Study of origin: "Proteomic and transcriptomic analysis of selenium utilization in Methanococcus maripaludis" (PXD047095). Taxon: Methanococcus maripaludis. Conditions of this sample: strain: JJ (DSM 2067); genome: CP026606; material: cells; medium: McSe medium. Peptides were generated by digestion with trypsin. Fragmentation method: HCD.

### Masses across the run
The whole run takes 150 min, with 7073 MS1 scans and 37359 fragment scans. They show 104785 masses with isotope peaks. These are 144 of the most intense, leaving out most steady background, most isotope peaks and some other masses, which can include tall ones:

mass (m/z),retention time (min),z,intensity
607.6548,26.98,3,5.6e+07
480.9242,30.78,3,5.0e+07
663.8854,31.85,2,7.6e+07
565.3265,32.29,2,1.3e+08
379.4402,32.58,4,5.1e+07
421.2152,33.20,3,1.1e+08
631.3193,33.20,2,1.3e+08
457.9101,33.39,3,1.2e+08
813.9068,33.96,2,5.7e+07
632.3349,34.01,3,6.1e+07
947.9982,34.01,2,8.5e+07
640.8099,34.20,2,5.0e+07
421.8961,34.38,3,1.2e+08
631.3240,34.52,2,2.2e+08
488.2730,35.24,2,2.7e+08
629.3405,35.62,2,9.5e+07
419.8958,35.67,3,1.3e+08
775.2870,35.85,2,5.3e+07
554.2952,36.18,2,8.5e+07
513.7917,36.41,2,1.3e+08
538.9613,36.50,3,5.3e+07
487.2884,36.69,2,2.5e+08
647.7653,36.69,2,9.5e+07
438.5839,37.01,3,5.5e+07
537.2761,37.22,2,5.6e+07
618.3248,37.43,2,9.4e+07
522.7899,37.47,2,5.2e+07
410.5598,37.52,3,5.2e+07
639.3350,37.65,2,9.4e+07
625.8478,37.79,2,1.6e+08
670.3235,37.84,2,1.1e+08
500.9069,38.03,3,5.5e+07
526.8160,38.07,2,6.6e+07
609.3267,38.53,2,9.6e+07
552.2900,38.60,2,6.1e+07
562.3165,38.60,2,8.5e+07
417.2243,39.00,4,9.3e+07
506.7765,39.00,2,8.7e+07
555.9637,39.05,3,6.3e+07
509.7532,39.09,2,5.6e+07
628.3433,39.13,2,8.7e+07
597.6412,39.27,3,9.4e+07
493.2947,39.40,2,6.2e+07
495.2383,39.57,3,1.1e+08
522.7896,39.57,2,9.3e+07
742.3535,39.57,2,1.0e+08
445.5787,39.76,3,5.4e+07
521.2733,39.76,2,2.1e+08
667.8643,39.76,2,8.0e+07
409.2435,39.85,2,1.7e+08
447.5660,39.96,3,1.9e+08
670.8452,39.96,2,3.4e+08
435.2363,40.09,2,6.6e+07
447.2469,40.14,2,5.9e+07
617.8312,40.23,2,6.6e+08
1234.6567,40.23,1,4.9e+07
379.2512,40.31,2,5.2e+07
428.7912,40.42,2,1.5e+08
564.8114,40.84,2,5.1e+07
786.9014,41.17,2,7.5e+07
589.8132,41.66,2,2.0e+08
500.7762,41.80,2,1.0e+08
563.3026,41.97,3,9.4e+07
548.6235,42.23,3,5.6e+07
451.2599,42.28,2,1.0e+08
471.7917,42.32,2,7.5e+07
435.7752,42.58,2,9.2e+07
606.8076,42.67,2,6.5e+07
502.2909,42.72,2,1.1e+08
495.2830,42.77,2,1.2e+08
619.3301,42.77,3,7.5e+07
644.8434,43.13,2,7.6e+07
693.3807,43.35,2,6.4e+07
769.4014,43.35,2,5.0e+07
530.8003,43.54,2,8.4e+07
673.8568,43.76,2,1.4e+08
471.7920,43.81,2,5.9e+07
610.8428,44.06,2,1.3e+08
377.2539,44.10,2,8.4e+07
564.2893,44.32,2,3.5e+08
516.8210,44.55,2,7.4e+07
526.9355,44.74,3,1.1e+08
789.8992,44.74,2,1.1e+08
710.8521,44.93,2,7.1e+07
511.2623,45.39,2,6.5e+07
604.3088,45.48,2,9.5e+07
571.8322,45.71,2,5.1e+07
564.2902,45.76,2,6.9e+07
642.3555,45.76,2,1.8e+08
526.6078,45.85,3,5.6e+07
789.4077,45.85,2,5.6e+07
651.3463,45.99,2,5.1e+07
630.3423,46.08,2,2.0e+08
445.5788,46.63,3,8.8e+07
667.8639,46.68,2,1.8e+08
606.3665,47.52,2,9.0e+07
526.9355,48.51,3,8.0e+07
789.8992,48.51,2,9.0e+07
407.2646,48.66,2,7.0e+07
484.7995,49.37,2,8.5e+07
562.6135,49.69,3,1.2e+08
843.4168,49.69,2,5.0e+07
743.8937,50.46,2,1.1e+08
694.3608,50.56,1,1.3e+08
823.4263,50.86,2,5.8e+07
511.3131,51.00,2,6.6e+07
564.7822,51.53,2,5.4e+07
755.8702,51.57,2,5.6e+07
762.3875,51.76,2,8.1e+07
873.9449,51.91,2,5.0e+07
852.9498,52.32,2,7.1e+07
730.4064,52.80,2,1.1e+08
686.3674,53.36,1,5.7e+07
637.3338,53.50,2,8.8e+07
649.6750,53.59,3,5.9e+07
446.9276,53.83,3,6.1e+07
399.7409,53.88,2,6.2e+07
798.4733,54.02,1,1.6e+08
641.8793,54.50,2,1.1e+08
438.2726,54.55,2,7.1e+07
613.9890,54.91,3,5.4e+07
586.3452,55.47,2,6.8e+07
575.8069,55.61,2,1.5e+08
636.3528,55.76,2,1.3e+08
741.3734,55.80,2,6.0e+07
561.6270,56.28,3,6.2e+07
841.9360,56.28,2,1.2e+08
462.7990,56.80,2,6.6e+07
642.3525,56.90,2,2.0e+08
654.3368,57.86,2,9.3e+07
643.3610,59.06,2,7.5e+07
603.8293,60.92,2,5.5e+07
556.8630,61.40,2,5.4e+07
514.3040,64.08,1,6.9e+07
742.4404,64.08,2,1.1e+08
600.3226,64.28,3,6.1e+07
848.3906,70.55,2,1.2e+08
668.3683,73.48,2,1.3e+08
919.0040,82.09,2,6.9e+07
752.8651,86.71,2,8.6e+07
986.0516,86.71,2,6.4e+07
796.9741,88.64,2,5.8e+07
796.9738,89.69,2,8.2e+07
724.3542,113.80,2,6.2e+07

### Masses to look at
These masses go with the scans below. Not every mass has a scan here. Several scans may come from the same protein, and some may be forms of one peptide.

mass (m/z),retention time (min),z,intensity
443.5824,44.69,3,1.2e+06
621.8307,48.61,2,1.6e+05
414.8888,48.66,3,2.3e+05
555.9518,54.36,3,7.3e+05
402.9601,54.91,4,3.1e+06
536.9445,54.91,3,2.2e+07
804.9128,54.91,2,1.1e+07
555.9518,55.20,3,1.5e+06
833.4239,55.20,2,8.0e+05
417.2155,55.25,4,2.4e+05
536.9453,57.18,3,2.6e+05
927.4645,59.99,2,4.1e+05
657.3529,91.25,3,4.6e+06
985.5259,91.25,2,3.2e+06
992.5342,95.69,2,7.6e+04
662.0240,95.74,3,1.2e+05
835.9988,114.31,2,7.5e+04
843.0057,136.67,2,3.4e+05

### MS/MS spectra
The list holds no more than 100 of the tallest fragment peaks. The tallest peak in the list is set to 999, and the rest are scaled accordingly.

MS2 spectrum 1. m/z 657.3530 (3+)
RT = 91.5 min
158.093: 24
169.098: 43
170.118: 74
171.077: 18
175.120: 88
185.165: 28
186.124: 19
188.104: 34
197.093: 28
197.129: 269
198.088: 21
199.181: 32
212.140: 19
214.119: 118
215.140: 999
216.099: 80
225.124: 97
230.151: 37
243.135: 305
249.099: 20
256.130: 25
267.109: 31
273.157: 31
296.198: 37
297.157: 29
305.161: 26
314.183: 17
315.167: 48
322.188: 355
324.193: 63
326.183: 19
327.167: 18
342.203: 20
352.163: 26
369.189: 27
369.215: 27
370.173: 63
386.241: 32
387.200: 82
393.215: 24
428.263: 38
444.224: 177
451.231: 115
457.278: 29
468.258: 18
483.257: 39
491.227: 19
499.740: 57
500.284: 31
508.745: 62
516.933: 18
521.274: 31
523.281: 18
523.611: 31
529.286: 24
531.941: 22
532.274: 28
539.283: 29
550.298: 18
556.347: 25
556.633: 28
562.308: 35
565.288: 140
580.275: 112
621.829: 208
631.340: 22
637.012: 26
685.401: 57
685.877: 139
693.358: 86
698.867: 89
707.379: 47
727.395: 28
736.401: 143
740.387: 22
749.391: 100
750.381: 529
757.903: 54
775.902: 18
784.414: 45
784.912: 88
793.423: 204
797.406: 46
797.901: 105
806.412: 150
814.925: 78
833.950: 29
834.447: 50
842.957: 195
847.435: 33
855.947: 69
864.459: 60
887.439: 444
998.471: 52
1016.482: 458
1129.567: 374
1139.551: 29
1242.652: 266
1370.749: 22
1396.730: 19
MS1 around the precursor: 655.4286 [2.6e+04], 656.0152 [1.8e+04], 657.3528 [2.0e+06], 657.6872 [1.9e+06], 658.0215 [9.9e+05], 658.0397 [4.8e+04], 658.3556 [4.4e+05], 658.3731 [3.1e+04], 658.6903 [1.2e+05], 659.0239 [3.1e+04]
Peak identities: 175.120 y1, 322.188 y2, 451.231 y3, 580.275 y4, 693.358 y5, 750.381 y6, 887.439 y7, 444.224 y7 2+, 1016.482 y8, 508.745 y8 2+, 1129.567 y9, 565.288 y9 2+, 1242.652 y10, 621.829 y10 2+, 707.379 y11 2+, 757.903 y12 2+, 814.925 y13 2+, 864.459 y14 2+, 243.135 b2, 342.203 b3, 158.093 y1-NH3, 305.161 y2-NH3, 998.471 y8-H2O, 499.740 y8-H2O 2+, 1396.730 y11-NH3, 698.867 y11-NH3 2+, 749.391 y12-NH3 2+, 806.412 y13-NH3 2+, 855.947 y14-NH3 2+, 225.124 b2-H2O, 324.193 b3-H2O, 539.283 b5-H2O, 215.140 a2, 186.124 internal VN-CO, 188.104 internal NT-CO, 198.088 internal NT-H2O, 214.119 internal VN, 216.099 internal NT, 249.099 internal EH-H2O, 267.109 internal EH, 273.157 internal TK(+43.01), 297.157 internal VNT-H2O, 315.167 internal VNT, 369.189 internal NTK(+43.01)-H2O, 386.241 internal TK(+43.01)L, 387.200 internal NTK(+43.01), 500.284 internal NTK(+43.01)L
Suggested sequence: EIVNTK(+43.01)LIEHGLEEFR - 90%

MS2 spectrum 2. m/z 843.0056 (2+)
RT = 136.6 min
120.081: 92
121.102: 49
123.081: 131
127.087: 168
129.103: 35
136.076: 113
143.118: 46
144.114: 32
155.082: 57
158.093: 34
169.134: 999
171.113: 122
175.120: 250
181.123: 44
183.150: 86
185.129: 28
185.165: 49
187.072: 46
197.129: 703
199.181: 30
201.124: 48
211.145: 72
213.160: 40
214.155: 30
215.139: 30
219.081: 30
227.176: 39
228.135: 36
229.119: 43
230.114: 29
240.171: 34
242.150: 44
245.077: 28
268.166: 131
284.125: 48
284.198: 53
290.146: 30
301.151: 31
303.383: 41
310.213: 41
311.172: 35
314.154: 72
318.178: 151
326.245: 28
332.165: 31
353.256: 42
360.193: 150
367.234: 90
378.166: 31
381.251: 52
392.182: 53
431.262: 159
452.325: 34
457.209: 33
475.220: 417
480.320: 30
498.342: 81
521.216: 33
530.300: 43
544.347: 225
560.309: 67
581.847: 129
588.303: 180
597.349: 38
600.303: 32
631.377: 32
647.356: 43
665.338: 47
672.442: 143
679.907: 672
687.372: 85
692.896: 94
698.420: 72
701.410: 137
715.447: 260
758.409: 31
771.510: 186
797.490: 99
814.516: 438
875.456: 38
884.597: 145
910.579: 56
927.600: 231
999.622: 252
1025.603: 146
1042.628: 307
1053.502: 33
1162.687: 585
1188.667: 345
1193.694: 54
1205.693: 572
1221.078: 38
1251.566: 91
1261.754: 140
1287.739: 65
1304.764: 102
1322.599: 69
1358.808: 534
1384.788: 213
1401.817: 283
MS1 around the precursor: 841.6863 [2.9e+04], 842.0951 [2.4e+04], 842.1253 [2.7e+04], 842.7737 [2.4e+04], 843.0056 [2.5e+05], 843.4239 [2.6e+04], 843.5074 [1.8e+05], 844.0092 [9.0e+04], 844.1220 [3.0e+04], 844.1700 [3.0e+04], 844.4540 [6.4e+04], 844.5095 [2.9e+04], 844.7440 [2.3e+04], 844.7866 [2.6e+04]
Peak identities: 175.120 y1, 715.447 y5, 814.516 y6, 927.600 y7, 1042.628 y8, 1205.693 y9, 1304.764 y10, 1401.817 y11, 701.410 y11 2+, 171.113 b2, 284.198 b3, 381.251 b4, 480.320 b5, 758.409 b7, 158.093 y1-NH3, 698.420 y5-NH3, 797.490 y6-NH3, 910.579 y7-NH3, 1025.603 y8-NH3, 1188.667 y9-NH3, 1287.739 y10-NH3, 1384.788 y11-NH3, 692.896 y11-NH3 2+, 143.118 a2, 353.256 a4, 452.325 a5, 268.166 internal GIP, 310.213 internal IPV, 360.193 internal PVY, 367.234 internal GIPV, 378.166 internal VYD, 392.182 internal YDI, 475.220 internal PVYD, 588.303 internal PVYDI, 687.372 internal PVYDIV, 136.076 imm. Y
Suggested sequence: LGIPVYDIVKLIE(+57.02)R - 40%; alternatively LGIPVYDIVK(+57.02)LIER - 35%
The peaks do not settle the modification site.

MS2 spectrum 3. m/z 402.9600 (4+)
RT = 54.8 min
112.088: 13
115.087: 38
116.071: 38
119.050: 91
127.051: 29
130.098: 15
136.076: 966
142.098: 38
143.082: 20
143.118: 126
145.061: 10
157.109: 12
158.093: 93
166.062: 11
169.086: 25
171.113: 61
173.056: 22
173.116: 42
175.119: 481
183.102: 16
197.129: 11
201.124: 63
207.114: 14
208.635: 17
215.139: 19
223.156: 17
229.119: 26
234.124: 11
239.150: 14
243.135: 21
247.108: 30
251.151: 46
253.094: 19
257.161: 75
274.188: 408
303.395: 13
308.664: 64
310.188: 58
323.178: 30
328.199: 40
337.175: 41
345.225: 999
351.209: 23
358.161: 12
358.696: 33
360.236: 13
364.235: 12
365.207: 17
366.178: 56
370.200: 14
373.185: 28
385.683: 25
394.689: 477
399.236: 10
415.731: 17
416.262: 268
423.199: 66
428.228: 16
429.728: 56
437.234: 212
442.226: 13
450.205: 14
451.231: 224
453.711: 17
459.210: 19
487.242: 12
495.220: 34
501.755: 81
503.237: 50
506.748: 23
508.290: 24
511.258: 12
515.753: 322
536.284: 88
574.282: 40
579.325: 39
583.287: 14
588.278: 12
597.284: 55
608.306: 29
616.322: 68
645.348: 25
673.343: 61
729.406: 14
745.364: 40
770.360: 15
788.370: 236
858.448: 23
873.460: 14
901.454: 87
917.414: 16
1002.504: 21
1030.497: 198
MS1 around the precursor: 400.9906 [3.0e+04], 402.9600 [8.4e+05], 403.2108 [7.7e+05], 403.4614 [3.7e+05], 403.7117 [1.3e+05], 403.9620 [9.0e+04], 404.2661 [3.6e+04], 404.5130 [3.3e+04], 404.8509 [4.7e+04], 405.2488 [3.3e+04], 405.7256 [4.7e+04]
Peak identities: 175.119 y1, 274.188 y2, 345.225 y3, 173.116 y3 2+, 416.262 y4, 208.635 y4 2+, 579.325 y5, 173.056 b2, 423.199 b4, 536.284 b5, 673.343 b6, 337.175 b6 2+, 788.370 b7, 394.689 b7 2+, 901.454 b8, 451.231 b8 2+, 1030.497 b9, 515.753 b9 2+, 597.284 b10 2+, 157.109 y1-H2O, 158.093 y1-NH3, 257.161 y2-NH3, 328.199 y3-NH3, 399.236 y4-NH3, 770.360 b7-H2O, 385.683 b7-H2O 2+, 442.226 b8-H2O 2+, 506.748 b9-H2O 2+, 588.278 b10-H2O 2+, 145.061 a2, 508.290 a5, 645.348 a6, 873.460 a8, 1002.504 a9, 115.087 internal AA-CO, 143.082 internal AA, 143.118 internal AV-CO, 171.113 internal AV, 201.124 internal DI-CO, 215.139 internal LE-CO, 223.156 internal IH-CO, 229.119 internal DI, 243.135 internal LE, 251.151 internal IH, 253.094 internal HD, 358.161 internal DLE, 364.235 internal IHL, 366.178 internal DIH, 495.220 internal HDLE, 503.237 internal HLHD, 112.088 imm. R-NH3, 136.076 imm. Y
Suggested sequence: GDIHLHDLEYAAVR - 99%

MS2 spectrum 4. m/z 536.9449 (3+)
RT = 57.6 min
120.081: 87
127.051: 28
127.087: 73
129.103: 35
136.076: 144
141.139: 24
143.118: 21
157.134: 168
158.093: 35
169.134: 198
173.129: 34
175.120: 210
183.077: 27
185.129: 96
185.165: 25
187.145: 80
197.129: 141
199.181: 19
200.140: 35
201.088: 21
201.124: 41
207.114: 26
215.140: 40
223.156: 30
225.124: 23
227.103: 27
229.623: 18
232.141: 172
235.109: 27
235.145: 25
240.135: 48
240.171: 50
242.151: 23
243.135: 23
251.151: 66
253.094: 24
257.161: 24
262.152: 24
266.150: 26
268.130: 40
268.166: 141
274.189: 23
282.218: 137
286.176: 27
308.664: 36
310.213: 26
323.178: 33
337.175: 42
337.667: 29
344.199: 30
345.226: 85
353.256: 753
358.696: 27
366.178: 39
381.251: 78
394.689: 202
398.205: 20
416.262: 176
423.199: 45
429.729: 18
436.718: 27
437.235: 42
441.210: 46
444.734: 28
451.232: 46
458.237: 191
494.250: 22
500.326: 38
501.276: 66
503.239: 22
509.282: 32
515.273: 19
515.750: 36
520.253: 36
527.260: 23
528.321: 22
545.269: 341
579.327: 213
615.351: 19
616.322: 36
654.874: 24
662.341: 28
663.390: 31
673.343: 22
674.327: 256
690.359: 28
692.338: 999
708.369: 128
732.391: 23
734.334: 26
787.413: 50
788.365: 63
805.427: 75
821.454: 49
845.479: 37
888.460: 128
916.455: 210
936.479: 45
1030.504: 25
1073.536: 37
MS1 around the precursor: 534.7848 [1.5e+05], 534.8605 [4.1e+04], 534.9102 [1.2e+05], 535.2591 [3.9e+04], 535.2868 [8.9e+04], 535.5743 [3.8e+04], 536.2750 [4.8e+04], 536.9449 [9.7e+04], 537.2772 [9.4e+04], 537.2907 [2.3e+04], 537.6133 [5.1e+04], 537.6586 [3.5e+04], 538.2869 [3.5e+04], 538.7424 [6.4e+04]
The same neutral mass as scan 3, in a different charge state, but 3 min later. Recurring here: scan 3's b8 2+, b9, b9 2+, y1, y2, y3, y4 and y5.
Peak identities: 175.120 y1, 274.189 y2, 345.226 y3, 416.262 y4, 579.327 y5, 708.369 y6, 821.454 y7, 936.479 y8, 1073.536 y9, 662.341 y11 2+, 423.199 b4, 673.343 b6, 337.175 b6 2+, 788.365 b7, 394.689 b7 2+, 451.232 b8 2+, 1030.504 b9, 515.750 b9 2+, 158.093 y1-NH3, 257.161 y2-NH3, 690.359 y6-H2O, 268.130 b3-H2O, 242.151 internal AAV, 366.178 internal DIH, 503.239 internal HLHD, 136.076 imm. Y
Suggested sequence: GDIHLHDLEYAAVR - 99%

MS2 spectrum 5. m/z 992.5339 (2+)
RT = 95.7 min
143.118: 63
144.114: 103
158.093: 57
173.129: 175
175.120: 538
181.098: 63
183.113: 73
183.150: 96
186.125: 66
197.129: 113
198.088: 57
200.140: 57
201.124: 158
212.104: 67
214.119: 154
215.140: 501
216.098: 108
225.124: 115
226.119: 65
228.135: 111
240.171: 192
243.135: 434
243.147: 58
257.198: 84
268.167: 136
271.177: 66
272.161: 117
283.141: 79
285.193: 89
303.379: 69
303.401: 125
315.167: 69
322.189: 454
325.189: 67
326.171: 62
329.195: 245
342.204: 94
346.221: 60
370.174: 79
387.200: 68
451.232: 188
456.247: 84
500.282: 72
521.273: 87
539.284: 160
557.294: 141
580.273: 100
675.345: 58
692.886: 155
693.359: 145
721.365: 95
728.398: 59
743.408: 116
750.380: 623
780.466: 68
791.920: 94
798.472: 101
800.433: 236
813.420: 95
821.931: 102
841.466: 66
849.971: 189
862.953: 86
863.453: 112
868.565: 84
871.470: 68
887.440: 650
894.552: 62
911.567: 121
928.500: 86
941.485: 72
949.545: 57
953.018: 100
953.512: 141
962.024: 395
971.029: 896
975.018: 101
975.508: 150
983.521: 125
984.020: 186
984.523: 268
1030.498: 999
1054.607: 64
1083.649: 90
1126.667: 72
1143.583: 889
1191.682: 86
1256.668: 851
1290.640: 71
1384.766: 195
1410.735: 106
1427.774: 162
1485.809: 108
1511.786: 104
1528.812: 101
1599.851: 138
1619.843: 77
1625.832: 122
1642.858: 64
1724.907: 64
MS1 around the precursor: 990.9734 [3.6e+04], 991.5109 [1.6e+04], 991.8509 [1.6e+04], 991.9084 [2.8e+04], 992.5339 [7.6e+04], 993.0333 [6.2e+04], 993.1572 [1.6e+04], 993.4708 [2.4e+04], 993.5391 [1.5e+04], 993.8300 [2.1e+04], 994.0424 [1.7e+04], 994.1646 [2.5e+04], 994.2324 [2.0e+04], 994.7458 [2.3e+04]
Compared with scan 1, the neutral mass is about 14.02 Da heavier. Shared peaks include scan 1's b3, y1, y2, y3, y4, y5, y6 and y7. Moved by the same mass, divided by the ion's charge: scan 1's y13 2+ to 821.931, y14 2+ to 871.470.
Peak identities: 175.120 y1, 322.189 y2, 451.232 y3, 580.273 y4, 693.359 y5, 750.380 y6, 887.440 y7, 1427.774 y11, 1528.812 y12, 1642.858 y13, 821.931 y13 2+, 871.470 y14 2+, 243.135 b2, 342.204 b3, 456.247 b4, 557.294 b5, 798.472 b7, 911.567 b8, 158.093 y1-NH3, 675.345 y5-H2O, 1410.735 y11-NH3, 1511.786 y12-NH3, 1625.832 y13-NH3, 813.420 y13-NH3 2+, 1724.907 y14-NH3, 862.953 y14-NH3 2+, 225.124 b2-H2O, 539.284 b5-H2O, 780.466 b7-H2O, 215.140 a2, 983.521 parent-H2O 2+, 984.020 parent-NH3 2+, 315.167 internal VNT, 863.453 y14-NH3 2+ 13C, 984.523 parent-NH3 2+ 13C
Suggested sequence: EIVNTKLIE(+57.02)HGLEEFR - 90%

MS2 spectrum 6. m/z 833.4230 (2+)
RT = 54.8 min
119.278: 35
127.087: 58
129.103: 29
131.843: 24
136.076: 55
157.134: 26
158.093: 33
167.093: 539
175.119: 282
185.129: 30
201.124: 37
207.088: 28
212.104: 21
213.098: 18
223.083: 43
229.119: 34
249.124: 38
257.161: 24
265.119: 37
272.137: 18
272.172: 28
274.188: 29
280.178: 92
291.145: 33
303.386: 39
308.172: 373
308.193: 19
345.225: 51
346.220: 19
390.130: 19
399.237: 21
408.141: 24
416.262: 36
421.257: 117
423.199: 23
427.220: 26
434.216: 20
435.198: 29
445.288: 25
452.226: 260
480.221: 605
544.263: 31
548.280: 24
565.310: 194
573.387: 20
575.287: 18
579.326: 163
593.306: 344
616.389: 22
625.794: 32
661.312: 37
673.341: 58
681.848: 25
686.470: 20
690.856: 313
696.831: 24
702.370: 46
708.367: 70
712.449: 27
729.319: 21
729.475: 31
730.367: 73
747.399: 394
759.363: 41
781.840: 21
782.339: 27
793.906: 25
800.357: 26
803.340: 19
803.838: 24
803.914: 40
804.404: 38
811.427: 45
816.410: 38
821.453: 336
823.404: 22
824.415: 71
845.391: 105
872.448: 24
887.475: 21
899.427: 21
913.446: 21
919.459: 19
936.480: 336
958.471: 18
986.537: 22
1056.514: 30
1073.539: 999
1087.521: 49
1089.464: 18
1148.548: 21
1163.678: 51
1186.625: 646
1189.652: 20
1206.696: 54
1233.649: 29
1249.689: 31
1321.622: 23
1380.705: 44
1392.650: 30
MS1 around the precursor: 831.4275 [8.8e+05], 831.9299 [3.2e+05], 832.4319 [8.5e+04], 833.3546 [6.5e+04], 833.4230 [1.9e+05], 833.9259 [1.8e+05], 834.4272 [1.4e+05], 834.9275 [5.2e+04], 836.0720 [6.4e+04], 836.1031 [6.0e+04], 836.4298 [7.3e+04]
Relative to scan 4, this peptide measures about 57.02 Da heavier. Recurring here: that scan's y2, y3, y4, y5, y6, y7, y8 and y9. Moved by the same mass, divided by the ion's charge: that scan's b4 to 480.221, b6 to 730.367, b7 to 845.391, b7 2+ to 423.199, b9 to 1087.521.
Peak identities: 175.119 y1, 274.188 y2, 345.225 y3, 416.262 y4, 579.326 y5, 708.367 y6, 821.453 y7, 936.480 y8, 1073.539 y9, 1186.625 y10, 1380.705 y11, 690.856 y11 2+, 747.399 y12 2+, 480.221 b4, 593.306 b5, 730.367 b6, 845.391 b7, 423.199 b7 2+, 958.471 b8, 1087.521 b9, 544.263 b9 2+, 625.794 b10 2+, 1321.622 b11, 661.312 b11 2+, 1392.650 b12, 696.831 b12 2+, 158.093 y1-NH3, 257.161 y2-NH3, 399.237 y4-NH3, 919.459 y8-NH3, 1056.514 y9-NH3, 681.848 y11-H2O 2+, 452.226 a4, 565.310 a5, 702.370 a6, 824.415 parent-H2O 2+, 201.124 internal DI-CO, 229.119 internal DI, 280.178 internal IH(+57.02)-CO, 308.172 internal IH(+57.02), 421.257 internal IH(+57.02)L, 136.076 imm. Y
Suggested sequence: GDIH(+57.02)LHDLEYAAVR - 90%

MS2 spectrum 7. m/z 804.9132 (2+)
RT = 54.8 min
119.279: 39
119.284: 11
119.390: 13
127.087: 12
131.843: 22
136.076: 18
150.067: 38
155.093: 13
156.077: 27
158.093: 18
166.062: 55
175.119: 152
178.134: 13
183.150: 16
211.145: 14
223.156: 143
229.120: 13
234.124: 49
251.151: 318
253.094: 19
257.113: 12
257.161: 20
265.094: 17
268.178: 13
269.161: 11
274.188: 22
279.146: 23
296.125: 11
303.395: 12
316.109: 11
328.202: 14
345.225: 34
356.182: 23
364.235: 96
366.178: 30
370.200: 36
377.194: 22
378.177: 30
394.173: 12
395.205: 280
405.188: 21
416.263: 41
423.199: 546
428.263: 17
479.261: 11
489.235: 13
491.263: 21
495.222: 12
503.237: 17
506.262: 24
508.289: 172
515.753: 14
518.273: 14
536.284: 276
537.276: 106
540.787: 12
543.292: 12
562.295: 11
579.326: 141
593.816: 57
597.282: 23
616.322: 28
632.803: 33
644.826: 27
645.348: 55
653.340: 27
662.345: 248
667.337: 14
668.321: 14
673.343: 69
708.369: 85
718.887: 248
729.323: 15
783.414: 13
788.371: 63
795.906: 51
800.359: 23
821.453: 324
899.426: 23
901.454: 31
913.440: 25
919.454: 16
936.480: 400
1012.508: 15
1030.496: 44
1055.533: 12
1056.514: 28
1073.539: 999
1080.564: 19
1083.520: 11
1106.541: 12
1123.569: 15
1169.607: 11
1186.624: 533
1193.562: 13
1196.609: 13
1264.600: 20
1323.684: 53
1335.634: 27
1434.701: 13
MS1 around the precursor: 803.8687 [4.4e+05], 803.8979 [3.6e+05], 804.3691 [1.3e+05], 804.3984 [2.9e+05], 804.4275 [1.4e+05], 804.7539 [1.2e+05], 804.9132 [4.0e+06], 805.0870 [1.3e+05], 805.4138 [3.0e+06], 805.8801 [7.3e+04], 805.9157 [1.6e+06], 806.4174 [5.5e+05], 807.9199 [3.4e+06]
The same neutral mass as scan 3, in a different charge state and at about the same time. The peaks in common include that scan's b9, b9 2+, b10 2+, y1, y2, y3, y4 and y5.
Peak identities: 175.119 y1, 274.188 y2, 345.225 y3, 416.263 y4, 579.326 y5, 708.369 y6, 821.453 y7, 936.480 y8, 1073.539 y9, 537.276 y9 2+, 1186.624 y10, 593.816 y10 2+, 1323.684 y11, 662.345 y11 2+, 718.887 y12 2+, 423.199 b4, 536.284 b5, 673.343 b6, 788.371 b7, 901.454 b8, 1030.496 b9, 515.753 b9 2+, 1193.562 b10, 597.282 b10 2+, 1264.600 b11, 632.803 b11 2+, 1335.634 b12, 668.321 b12 2+, 1434.701 b13, 158.093 y1-NH3, 257.161 y2-NH3, 328.202 y3-NH3, 562.295 y5-NH3, 919.454 y8-NH3, 1055.533 y9-H2O, 1056.514 y9-NH3, 1169.607 y10-NH3, 653.340 y11-H2O 2+, 405.188 b4-H2O, 518.273 b5-H2O, 395.205 a4, 508.289 a5, 645.348 a6, 795.906 parent-H2O 2+, 223.156 internal IH-CO, 229.120 internal DI, 251.151 internal IH, 253.094 internal HD, 364.235 internal IHL, 366.178 internal DIH, 479.261 internal DIHL, 495.222 internal HDLE, 503.237 internal HLHD, 136.076 imm. Y
Suggested sequence: GDIHLHDLEYAAVR - 99%

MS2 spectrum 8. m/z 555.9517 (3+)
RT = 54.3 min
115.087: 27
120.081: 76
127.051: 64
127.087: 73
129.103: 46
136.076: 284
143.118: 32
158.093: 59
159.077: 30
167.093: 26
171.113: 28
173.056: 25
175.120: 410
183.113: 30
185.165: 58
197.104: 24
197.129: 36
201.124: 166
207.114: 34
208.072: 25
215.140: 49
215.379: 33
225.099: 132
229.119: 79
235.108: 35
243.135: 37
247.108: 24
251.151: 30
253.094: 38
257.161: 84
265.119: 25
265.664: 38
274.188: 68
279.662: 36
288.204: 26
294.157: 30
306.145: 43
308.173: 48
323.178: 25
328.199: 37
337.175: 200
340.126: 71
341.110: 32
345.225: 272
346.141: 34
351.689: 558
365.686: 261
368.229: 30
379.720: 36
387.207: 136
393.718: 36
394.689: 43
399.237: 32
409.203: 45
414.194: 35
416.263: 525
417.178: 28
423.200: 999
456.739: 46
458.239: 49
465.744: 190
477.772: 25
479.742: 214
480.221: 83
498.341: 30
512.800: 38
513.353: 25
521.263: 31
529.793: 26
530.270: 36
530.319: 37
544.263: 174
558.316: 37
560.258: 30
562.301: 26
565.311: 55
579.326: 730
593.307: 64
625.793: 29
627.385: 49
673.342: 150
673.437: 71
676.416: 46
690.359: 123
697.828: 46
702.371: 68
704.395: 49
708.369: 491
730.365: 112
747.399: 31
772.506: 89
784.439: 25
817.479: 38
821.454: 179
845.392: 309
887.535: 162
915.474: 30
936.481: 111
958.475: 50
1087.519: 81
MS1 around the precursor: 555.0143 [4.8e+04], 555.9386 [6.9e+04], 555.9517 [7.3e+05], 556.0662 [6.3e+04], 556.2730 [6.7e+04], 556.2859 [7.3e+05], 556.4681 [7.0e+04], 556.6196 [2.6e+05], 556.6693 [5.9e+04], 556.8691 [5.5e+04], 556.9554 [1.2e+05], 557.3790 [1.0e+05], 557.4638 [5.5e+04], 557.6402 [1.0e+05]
The same neutral mass as scan 6, at another charge and at about the same time. Shared peaks include scan 6's y2, y3, y4, y5, y6, y7, y8 and y12 2+.
Peak identities: 175.120 y1, 274.188 y2, 345.225 y3, 416.263 y4, 579.326 y5, 708.369 y6, 821.454 y7, 936.481 y8, 747.399 y12 2+, 173.056 b2, 480.221 b4, 593.307 b5, 730.365 b6, 365.686 b6 2+, 845.392 b7, 423.200 b7 2+, 958.475 b8, 479.742 b8 2+, 1087.519 b9, 544.263 b9 2+, 625.793 b10 2+, 158.093 y1-NH3, 257.161 y2-NH3, 328.199 y3-NH3, 399.237 y4-NH3, 562.301 y5-NH3, 690.359 y6-H2O, 414.194 b7-H2O 2+, 565.311 a5, 702.371 a6, 143.118 internal AV-CO, 171.113 internal AV, 201.124 internal DI-CO, 207.114 internal YA-CO, 215.140 internal LE-CO, 225.099 internal HD-CO, 229.119 internal DI, 235.108 internal YA, 243.135 internal LE, 251.151 internal LH, 253.094 internal HD, 306.145 internal YAA, 308.173 internal IH(+57.02), 558.316 internal IH(+57.02)LH, 560.258 internal H(+57.02)LHD, 136.076 imm. Y
Suggested sequence: GDIH(+57.02)LHDLEYAAVR - 70%

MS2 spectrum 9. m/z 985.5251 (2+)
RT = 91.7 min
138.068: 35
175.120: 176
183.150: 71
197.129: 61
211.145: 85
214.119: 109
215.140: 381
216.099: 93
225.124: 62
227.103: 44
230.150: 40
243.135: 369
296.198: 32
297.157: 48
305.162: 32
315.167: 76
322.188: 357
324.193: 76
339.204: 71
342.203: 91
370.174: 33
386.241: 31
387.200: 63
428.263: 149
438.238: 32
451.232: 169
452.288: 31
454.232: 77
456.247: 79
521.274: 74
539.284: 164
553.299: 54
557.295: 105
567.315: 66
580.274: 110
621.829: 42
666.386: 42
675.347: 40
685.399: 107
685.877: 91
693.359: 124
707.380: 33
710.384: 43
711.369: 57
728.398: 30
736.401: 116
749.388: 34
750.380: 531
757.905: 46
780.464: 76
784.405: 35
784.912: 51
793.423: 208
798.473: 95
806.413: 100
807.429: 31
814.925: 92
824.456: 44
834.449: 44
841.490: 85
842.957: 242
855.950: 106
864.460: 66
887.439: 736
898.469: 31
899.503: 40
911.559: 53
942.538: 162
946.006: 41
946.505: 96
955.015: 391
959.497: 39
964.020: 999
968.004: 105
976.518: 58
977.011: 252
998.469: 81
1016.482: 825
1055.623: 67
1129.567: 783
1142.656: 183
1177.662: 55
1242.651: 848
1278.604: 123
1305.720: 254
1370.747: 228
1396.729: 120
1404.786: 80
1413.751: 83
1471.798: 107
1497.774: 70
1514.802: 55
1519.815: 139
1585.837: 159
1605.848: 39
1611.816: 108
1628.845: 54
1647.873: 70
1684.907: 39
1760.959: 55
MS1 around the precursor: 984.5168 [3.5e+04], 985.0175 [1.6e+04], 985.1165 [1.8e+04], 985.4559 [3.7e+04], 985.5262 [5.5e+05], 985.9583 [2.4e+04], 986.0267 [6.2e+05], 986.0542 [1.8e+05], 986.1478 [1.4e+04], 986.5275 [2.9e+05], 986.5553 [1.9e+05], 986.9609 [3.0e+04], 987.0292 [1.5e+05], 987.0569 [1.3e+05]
Same neutral mass as scan 1, in a different charge state and at about the same time. The peaks in common include that scan's y8, y9, y10, y10 2+, y11 2+, y12 2+, y13 2+ and y14 2+.
Peak identities: 175.120 y1, 322.188 y2, 451.232 y3, 580.274 y4, 693.359 y5, 750.380 y6, 887.439 y7, 1016.482 y8, 1129.567 y9, 1242.651 y10, 621.829 y10 2+, 1413.751 y11, 707.380 y11 2+, 1514.802 y12, 757.905 y12 2+, 1628.845 y13, 814.925 y13 2+, 864.460 y14 2+, 243.135 b2, 342.203 b3, 456.247 b4, 557.295 b5, 728.398 b6, 1519.815 b13, 898.469 b15 2+, 305.162 y2-NH3, 675.347 y5-H2O, 998.469 y8-H2O, 1396.729 y11-NH3, 1497.774 y12-NH3, 749.388 y12-NH3 2+, 1611.816 y13-NH3, 806.413 y13-NH3 2+, 855.950 y14-NH3 2+, 225.124 b2-H2O, 324.193 b3-H2O, 438.238 b4-H2O, 539.284 b5-H2O, 710.384 b6-H2O, 711.369 b6-NH3, 824.456 b7-NH3, 215.140 a2, 976.518 parent-H2O 2+, 977.011 parent-NH3 2+, 214.119 internal VN, 216.099 internal NT, 297.157 internal VNT-H2O, 315.167 internal VNT, 386.241 internal TK(+43.01)L, 387.200 internal NTK(+43.01)
Suggested sequence: EIVNTK(+43.01)LIEHGLEEFR - 90%

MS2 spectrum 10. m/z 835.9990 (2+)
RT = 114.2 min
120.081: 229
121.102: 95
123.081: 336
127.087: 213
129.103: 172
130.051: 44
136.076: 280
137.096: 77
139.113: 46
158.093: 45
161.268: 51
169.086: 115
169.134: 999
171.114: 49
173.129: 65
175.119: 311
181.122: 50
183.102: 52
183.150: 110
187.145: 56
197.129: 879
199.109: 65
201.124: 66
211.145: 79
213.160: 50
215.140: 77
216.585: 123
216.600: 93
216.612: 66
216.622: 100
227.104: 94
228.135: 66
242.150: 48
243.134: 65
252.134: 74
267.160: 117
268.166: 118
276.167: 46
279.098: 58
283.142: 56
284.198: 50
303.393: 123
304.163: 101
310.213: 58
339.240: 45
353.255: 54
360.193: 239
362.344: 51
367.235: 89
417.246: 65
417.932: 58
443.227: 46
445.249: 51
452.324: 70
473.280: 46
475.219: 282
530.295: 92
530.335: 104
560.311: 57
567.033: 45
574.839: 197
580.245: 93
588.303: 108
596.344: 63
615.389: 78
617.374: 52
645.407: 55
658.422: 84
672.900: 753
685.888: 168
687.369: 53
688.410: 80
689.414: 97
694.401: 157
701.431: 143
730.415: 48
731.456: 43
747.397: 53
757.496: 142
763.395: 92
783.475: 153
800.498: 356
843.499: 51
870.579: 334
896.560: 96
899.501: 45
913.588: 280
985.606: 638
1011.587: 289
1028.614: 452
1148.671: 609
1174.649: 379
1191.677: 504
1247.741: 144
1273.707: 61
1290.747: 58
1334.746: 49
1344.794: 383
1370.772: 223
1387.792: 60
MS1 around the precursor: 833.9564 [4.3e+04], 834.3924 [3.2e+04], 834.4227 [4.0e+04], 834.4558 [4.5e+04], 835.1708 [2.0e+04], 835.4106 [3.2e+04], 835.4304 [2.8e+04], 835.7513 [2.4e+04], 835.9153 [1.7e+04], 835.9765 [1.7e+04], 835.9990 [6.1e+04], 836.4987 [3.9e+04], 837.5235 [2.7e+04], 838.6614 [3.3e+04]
Peak identities: 175.119 y1, 304.163 y2, 417.246 y3, 530.335 y4, 701.431 y5, 800.498 y6, 913.588 y7, 1028.614 y8, 1191.677 y9, 596.344 y9 2+, 1290.747 y10, 1387.792 y11, 694.401 y11 2+, 171.114 b2, 284.198 b3, 158.093 y1-NH3, 783.475 y6-NH3, 896.560 y7-NH3, 1011.587 y8-NH3, 1174.649 y9-NH3, 1273.707 y10-NH3, 1370.772 y11-NH3, 685.888 y11-NH3 2+, 268.166 internal GIP, 310.213 internal IPV, 360.193 internal PVY, 367.235 internal GIPV, 473.280 internal IPVY, 475.219 internal PVYD, 588.303 internal PVYDI, 687.369 internal PVYDIV, 136.076 imm. Y
Suggested sequence: LGIPVYDIVK(+43.01)LIER - 90%

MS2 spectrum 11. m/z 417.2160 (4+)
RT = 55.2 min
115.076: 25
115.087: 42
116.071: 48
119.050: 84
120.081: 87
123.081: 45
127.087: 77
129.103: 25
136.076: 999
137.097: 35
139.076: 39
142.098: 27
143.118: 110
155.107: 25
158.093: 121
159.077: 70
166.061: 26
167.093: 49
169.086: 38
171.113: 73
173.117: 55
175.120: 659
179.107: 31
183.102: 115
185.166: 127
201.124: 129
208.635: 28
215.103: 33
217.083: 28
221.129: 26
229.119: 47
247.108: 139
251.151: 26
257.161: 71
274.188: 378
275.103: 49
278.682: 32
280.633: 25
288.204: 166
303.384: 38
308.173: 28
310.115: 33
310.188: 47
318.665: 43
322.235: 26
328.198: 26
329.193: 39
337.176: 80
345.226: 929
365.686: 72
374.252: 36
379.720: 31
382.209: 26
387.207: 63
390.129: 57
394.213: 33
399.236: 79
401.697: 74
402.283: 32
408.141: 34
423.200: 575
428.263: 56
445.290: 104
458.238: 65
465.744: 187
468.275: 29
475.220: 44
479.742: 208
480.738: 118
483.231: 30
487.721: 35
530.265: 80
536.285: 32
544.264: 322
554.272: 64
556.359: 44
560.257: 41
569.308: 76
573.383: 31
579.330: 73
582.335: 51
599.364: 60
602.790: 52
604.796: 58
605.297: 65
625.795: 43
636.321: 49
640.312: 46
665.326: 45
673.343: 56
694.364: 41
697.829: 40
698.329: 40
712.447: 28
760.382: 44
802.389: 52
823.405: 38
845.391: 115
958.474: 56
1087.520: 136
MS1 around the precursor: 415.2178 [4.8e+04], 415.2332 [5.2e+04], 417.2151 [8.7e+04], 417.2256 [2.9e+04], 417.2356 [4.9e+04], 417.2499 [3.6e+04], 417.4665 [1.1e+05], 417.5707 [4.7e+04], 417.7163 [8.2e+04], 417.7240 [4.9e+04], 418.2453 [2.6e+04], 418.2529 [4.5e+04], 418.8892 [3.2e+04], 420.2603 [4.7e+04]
Peak identities: 175.120 y1, 274.188 y2, 345.226 y3, 173.117 y3 2+, 208.635 y4 2+, 579.330 y5, 423.200 b4, 536.285 b5, 673.343 b6, 337.176 b6 2+, 845.391 b7, 958.474 b8, 479.742 b8 2+, 1087.520 b9, 544.264 b9 2+, 625.795 b10 2+, 158.093 y1-NH3, 257.161 y2-NH3, 328.198 y3-NH3, 399.236 y4-NH3, 143.118 internal AV-CO, 171.113 internal AV, 201.124 internal DI-CO, 229.119 internal DI, 251.151 internal IH, 310.115 internal HD(+57.02), 560.257 internal HLHD(+57.02), 136.076 imm. Y
Suggested sequence: GDIHLHD(+57.02)LEYAAVR - 25%; alternatively GDIHLH(+57.02)DLEYAAVR - 20%; alternatively (+57.02)-GDIHLHDLEYAAVR - 15%; alternatively GDIH(+57.02)LHDLEYAAVR - 10%
The peaks do not settle the modification site.

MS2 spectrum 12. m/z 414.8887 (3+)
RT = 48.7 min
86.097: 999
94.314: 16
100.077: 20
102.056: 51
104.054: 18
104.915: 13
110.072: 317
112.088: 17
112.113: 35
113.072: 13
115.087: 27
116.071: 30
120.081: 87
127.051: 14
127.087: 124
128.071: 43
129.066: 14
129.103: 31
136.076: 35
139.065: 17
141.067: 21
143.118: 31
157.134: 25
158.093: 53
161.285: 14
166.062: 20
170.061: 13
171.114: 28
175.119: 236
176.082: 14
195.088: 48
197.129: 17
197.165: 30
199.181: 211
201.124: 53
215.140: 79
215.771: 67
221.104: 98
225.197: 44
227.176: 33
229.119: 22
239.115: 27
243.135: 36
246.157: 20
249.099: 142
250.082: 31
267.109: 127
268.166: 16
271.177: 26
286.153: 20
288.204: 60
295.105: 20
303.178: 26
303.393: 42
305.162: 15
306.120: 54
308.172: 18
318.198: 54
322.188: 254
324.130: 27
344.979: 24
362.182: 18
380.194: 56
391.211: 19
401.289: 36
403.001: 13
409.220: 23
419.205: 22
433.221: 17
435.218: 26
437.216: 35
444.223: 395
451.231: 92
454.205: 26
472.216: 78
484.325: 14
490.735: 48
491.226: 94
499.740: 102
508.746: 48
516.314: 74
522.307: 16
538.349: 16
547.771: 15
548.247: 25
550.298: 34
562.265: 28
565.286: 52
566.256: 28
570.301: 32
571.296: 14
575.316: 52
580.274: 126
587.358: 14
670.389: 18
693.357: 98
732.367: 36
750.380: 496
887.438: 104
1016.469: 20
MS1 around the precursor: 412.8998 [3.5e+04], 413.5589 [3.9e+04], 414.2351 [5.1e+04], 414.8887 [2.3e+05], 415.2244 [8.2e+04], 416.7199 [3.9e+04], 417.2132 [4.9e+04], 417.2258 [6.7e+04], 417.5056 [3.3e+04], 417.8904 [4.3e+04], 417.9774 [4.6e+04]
Relative to scan 5, this peptide measures about 741.41 Da lighter. The peaks in common include that scan's y1, y2, y3, y4, y5, y6 and y7.
Peak identities: 175.119 y1, 322.188 y2, 451.231 y3, 580.274 y4, 693.357 y5, 750.380 y6, 887.438 y7, 444.223 y7 2+, 508.746 y8 2+, 565.286 y9 2+, 227.176 b2, 550.298 b5, 158.093 y1-NH3, 305.162 y2-NH3, 433.221 y3-H2O, 562.265 y4-H2O, 732.367 y6-H2O, 435.218 y7-H2O 2+, 499.740 y8-H2O 2+, 199.181 a2, 522.307 a5, 143.118 internal GL-CO, 171.114 internal GL, 195.088 internal HG, 215.140 internal IE-CO, 239.115 internal EH-CO, 243.135 internal IE, 249.099 internal EH-H2O, 267.109 internal EH, 306.120 internal EHG-H2O, 308.172 internal HGL, 324.130 internal EHG, 362.182 internal IEH-H2O, 380.194 internal IEH, 437.216 internal IEHG, 86.097 imm. L/I, 102.056 imm. E, 110.072 imm. H, 112.088 imm. R-NH3, 120.081 imm. F
Suggested sequence: LIEHGLEEFR - 99%

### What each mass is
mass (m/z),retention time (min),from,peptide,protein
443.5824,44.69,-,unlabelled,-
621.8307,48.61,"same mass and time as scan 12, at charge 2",LIEHGLEEFR,nrdD
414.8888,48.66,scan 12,LIEHGLEEFR,nrdD
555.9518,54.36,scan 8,GDIH(+57.02)LHDLEYAAVR (uncertain),"nrdD, if the peptide is right"
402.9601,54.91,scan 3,GDIHLHDLEYAAVR,nrdD
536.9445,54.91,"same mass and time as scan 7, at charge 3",GDIHLHDLEYAAVR,nrdD
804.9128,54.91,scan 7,GDIHLHDLEYAAVR,nrdD
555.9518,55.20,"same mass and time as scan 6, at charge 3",GDIH(+57.02)LHDLEYAAVR,nrdD
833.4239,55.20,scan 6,GDIH(+57.02)LHDLEYAAVR,nrdD
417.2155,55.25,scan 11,GDIHLHD(+57.02)LEYAAVR (only a guess),"nrdD, if the peptide is right"
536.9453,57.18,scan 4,GDIHLHDLEYAAVR,nrdD
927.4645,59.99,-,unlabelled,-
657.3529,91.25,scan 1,EIVNTK(+43.01)LIEHGLEEFR,nrdD
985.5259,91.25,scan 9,EIVNTK(+43.01)LIEHGLEEFR,nrdD
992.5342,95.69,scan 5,EIVNTKLIE(+57.02)HGLEEFR,nrdD
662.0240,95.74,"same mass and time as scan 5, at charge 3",EIVNTKLIE(+57.02)HGLEEFR,nrdD
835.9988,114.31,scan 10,LGIPVYDIVK(+43.01)LIER,nrdD
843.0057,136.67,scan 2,LGIPVYDIVKLIE(+57.02)R (only a guess),"nrdD, if the peptide is right"

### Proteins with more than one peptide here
- Scans 1, 3, 4, 5, 6, 7, 9, 10 and 12: 4 peptides of Ribonucleoside-triphosphate reductase (nrdD, A0A2L1CA64). These scans cover residues 150-165, 171-184 and 228-241 of its 770 residues. Scans 2, 8 and 11 may belong here too.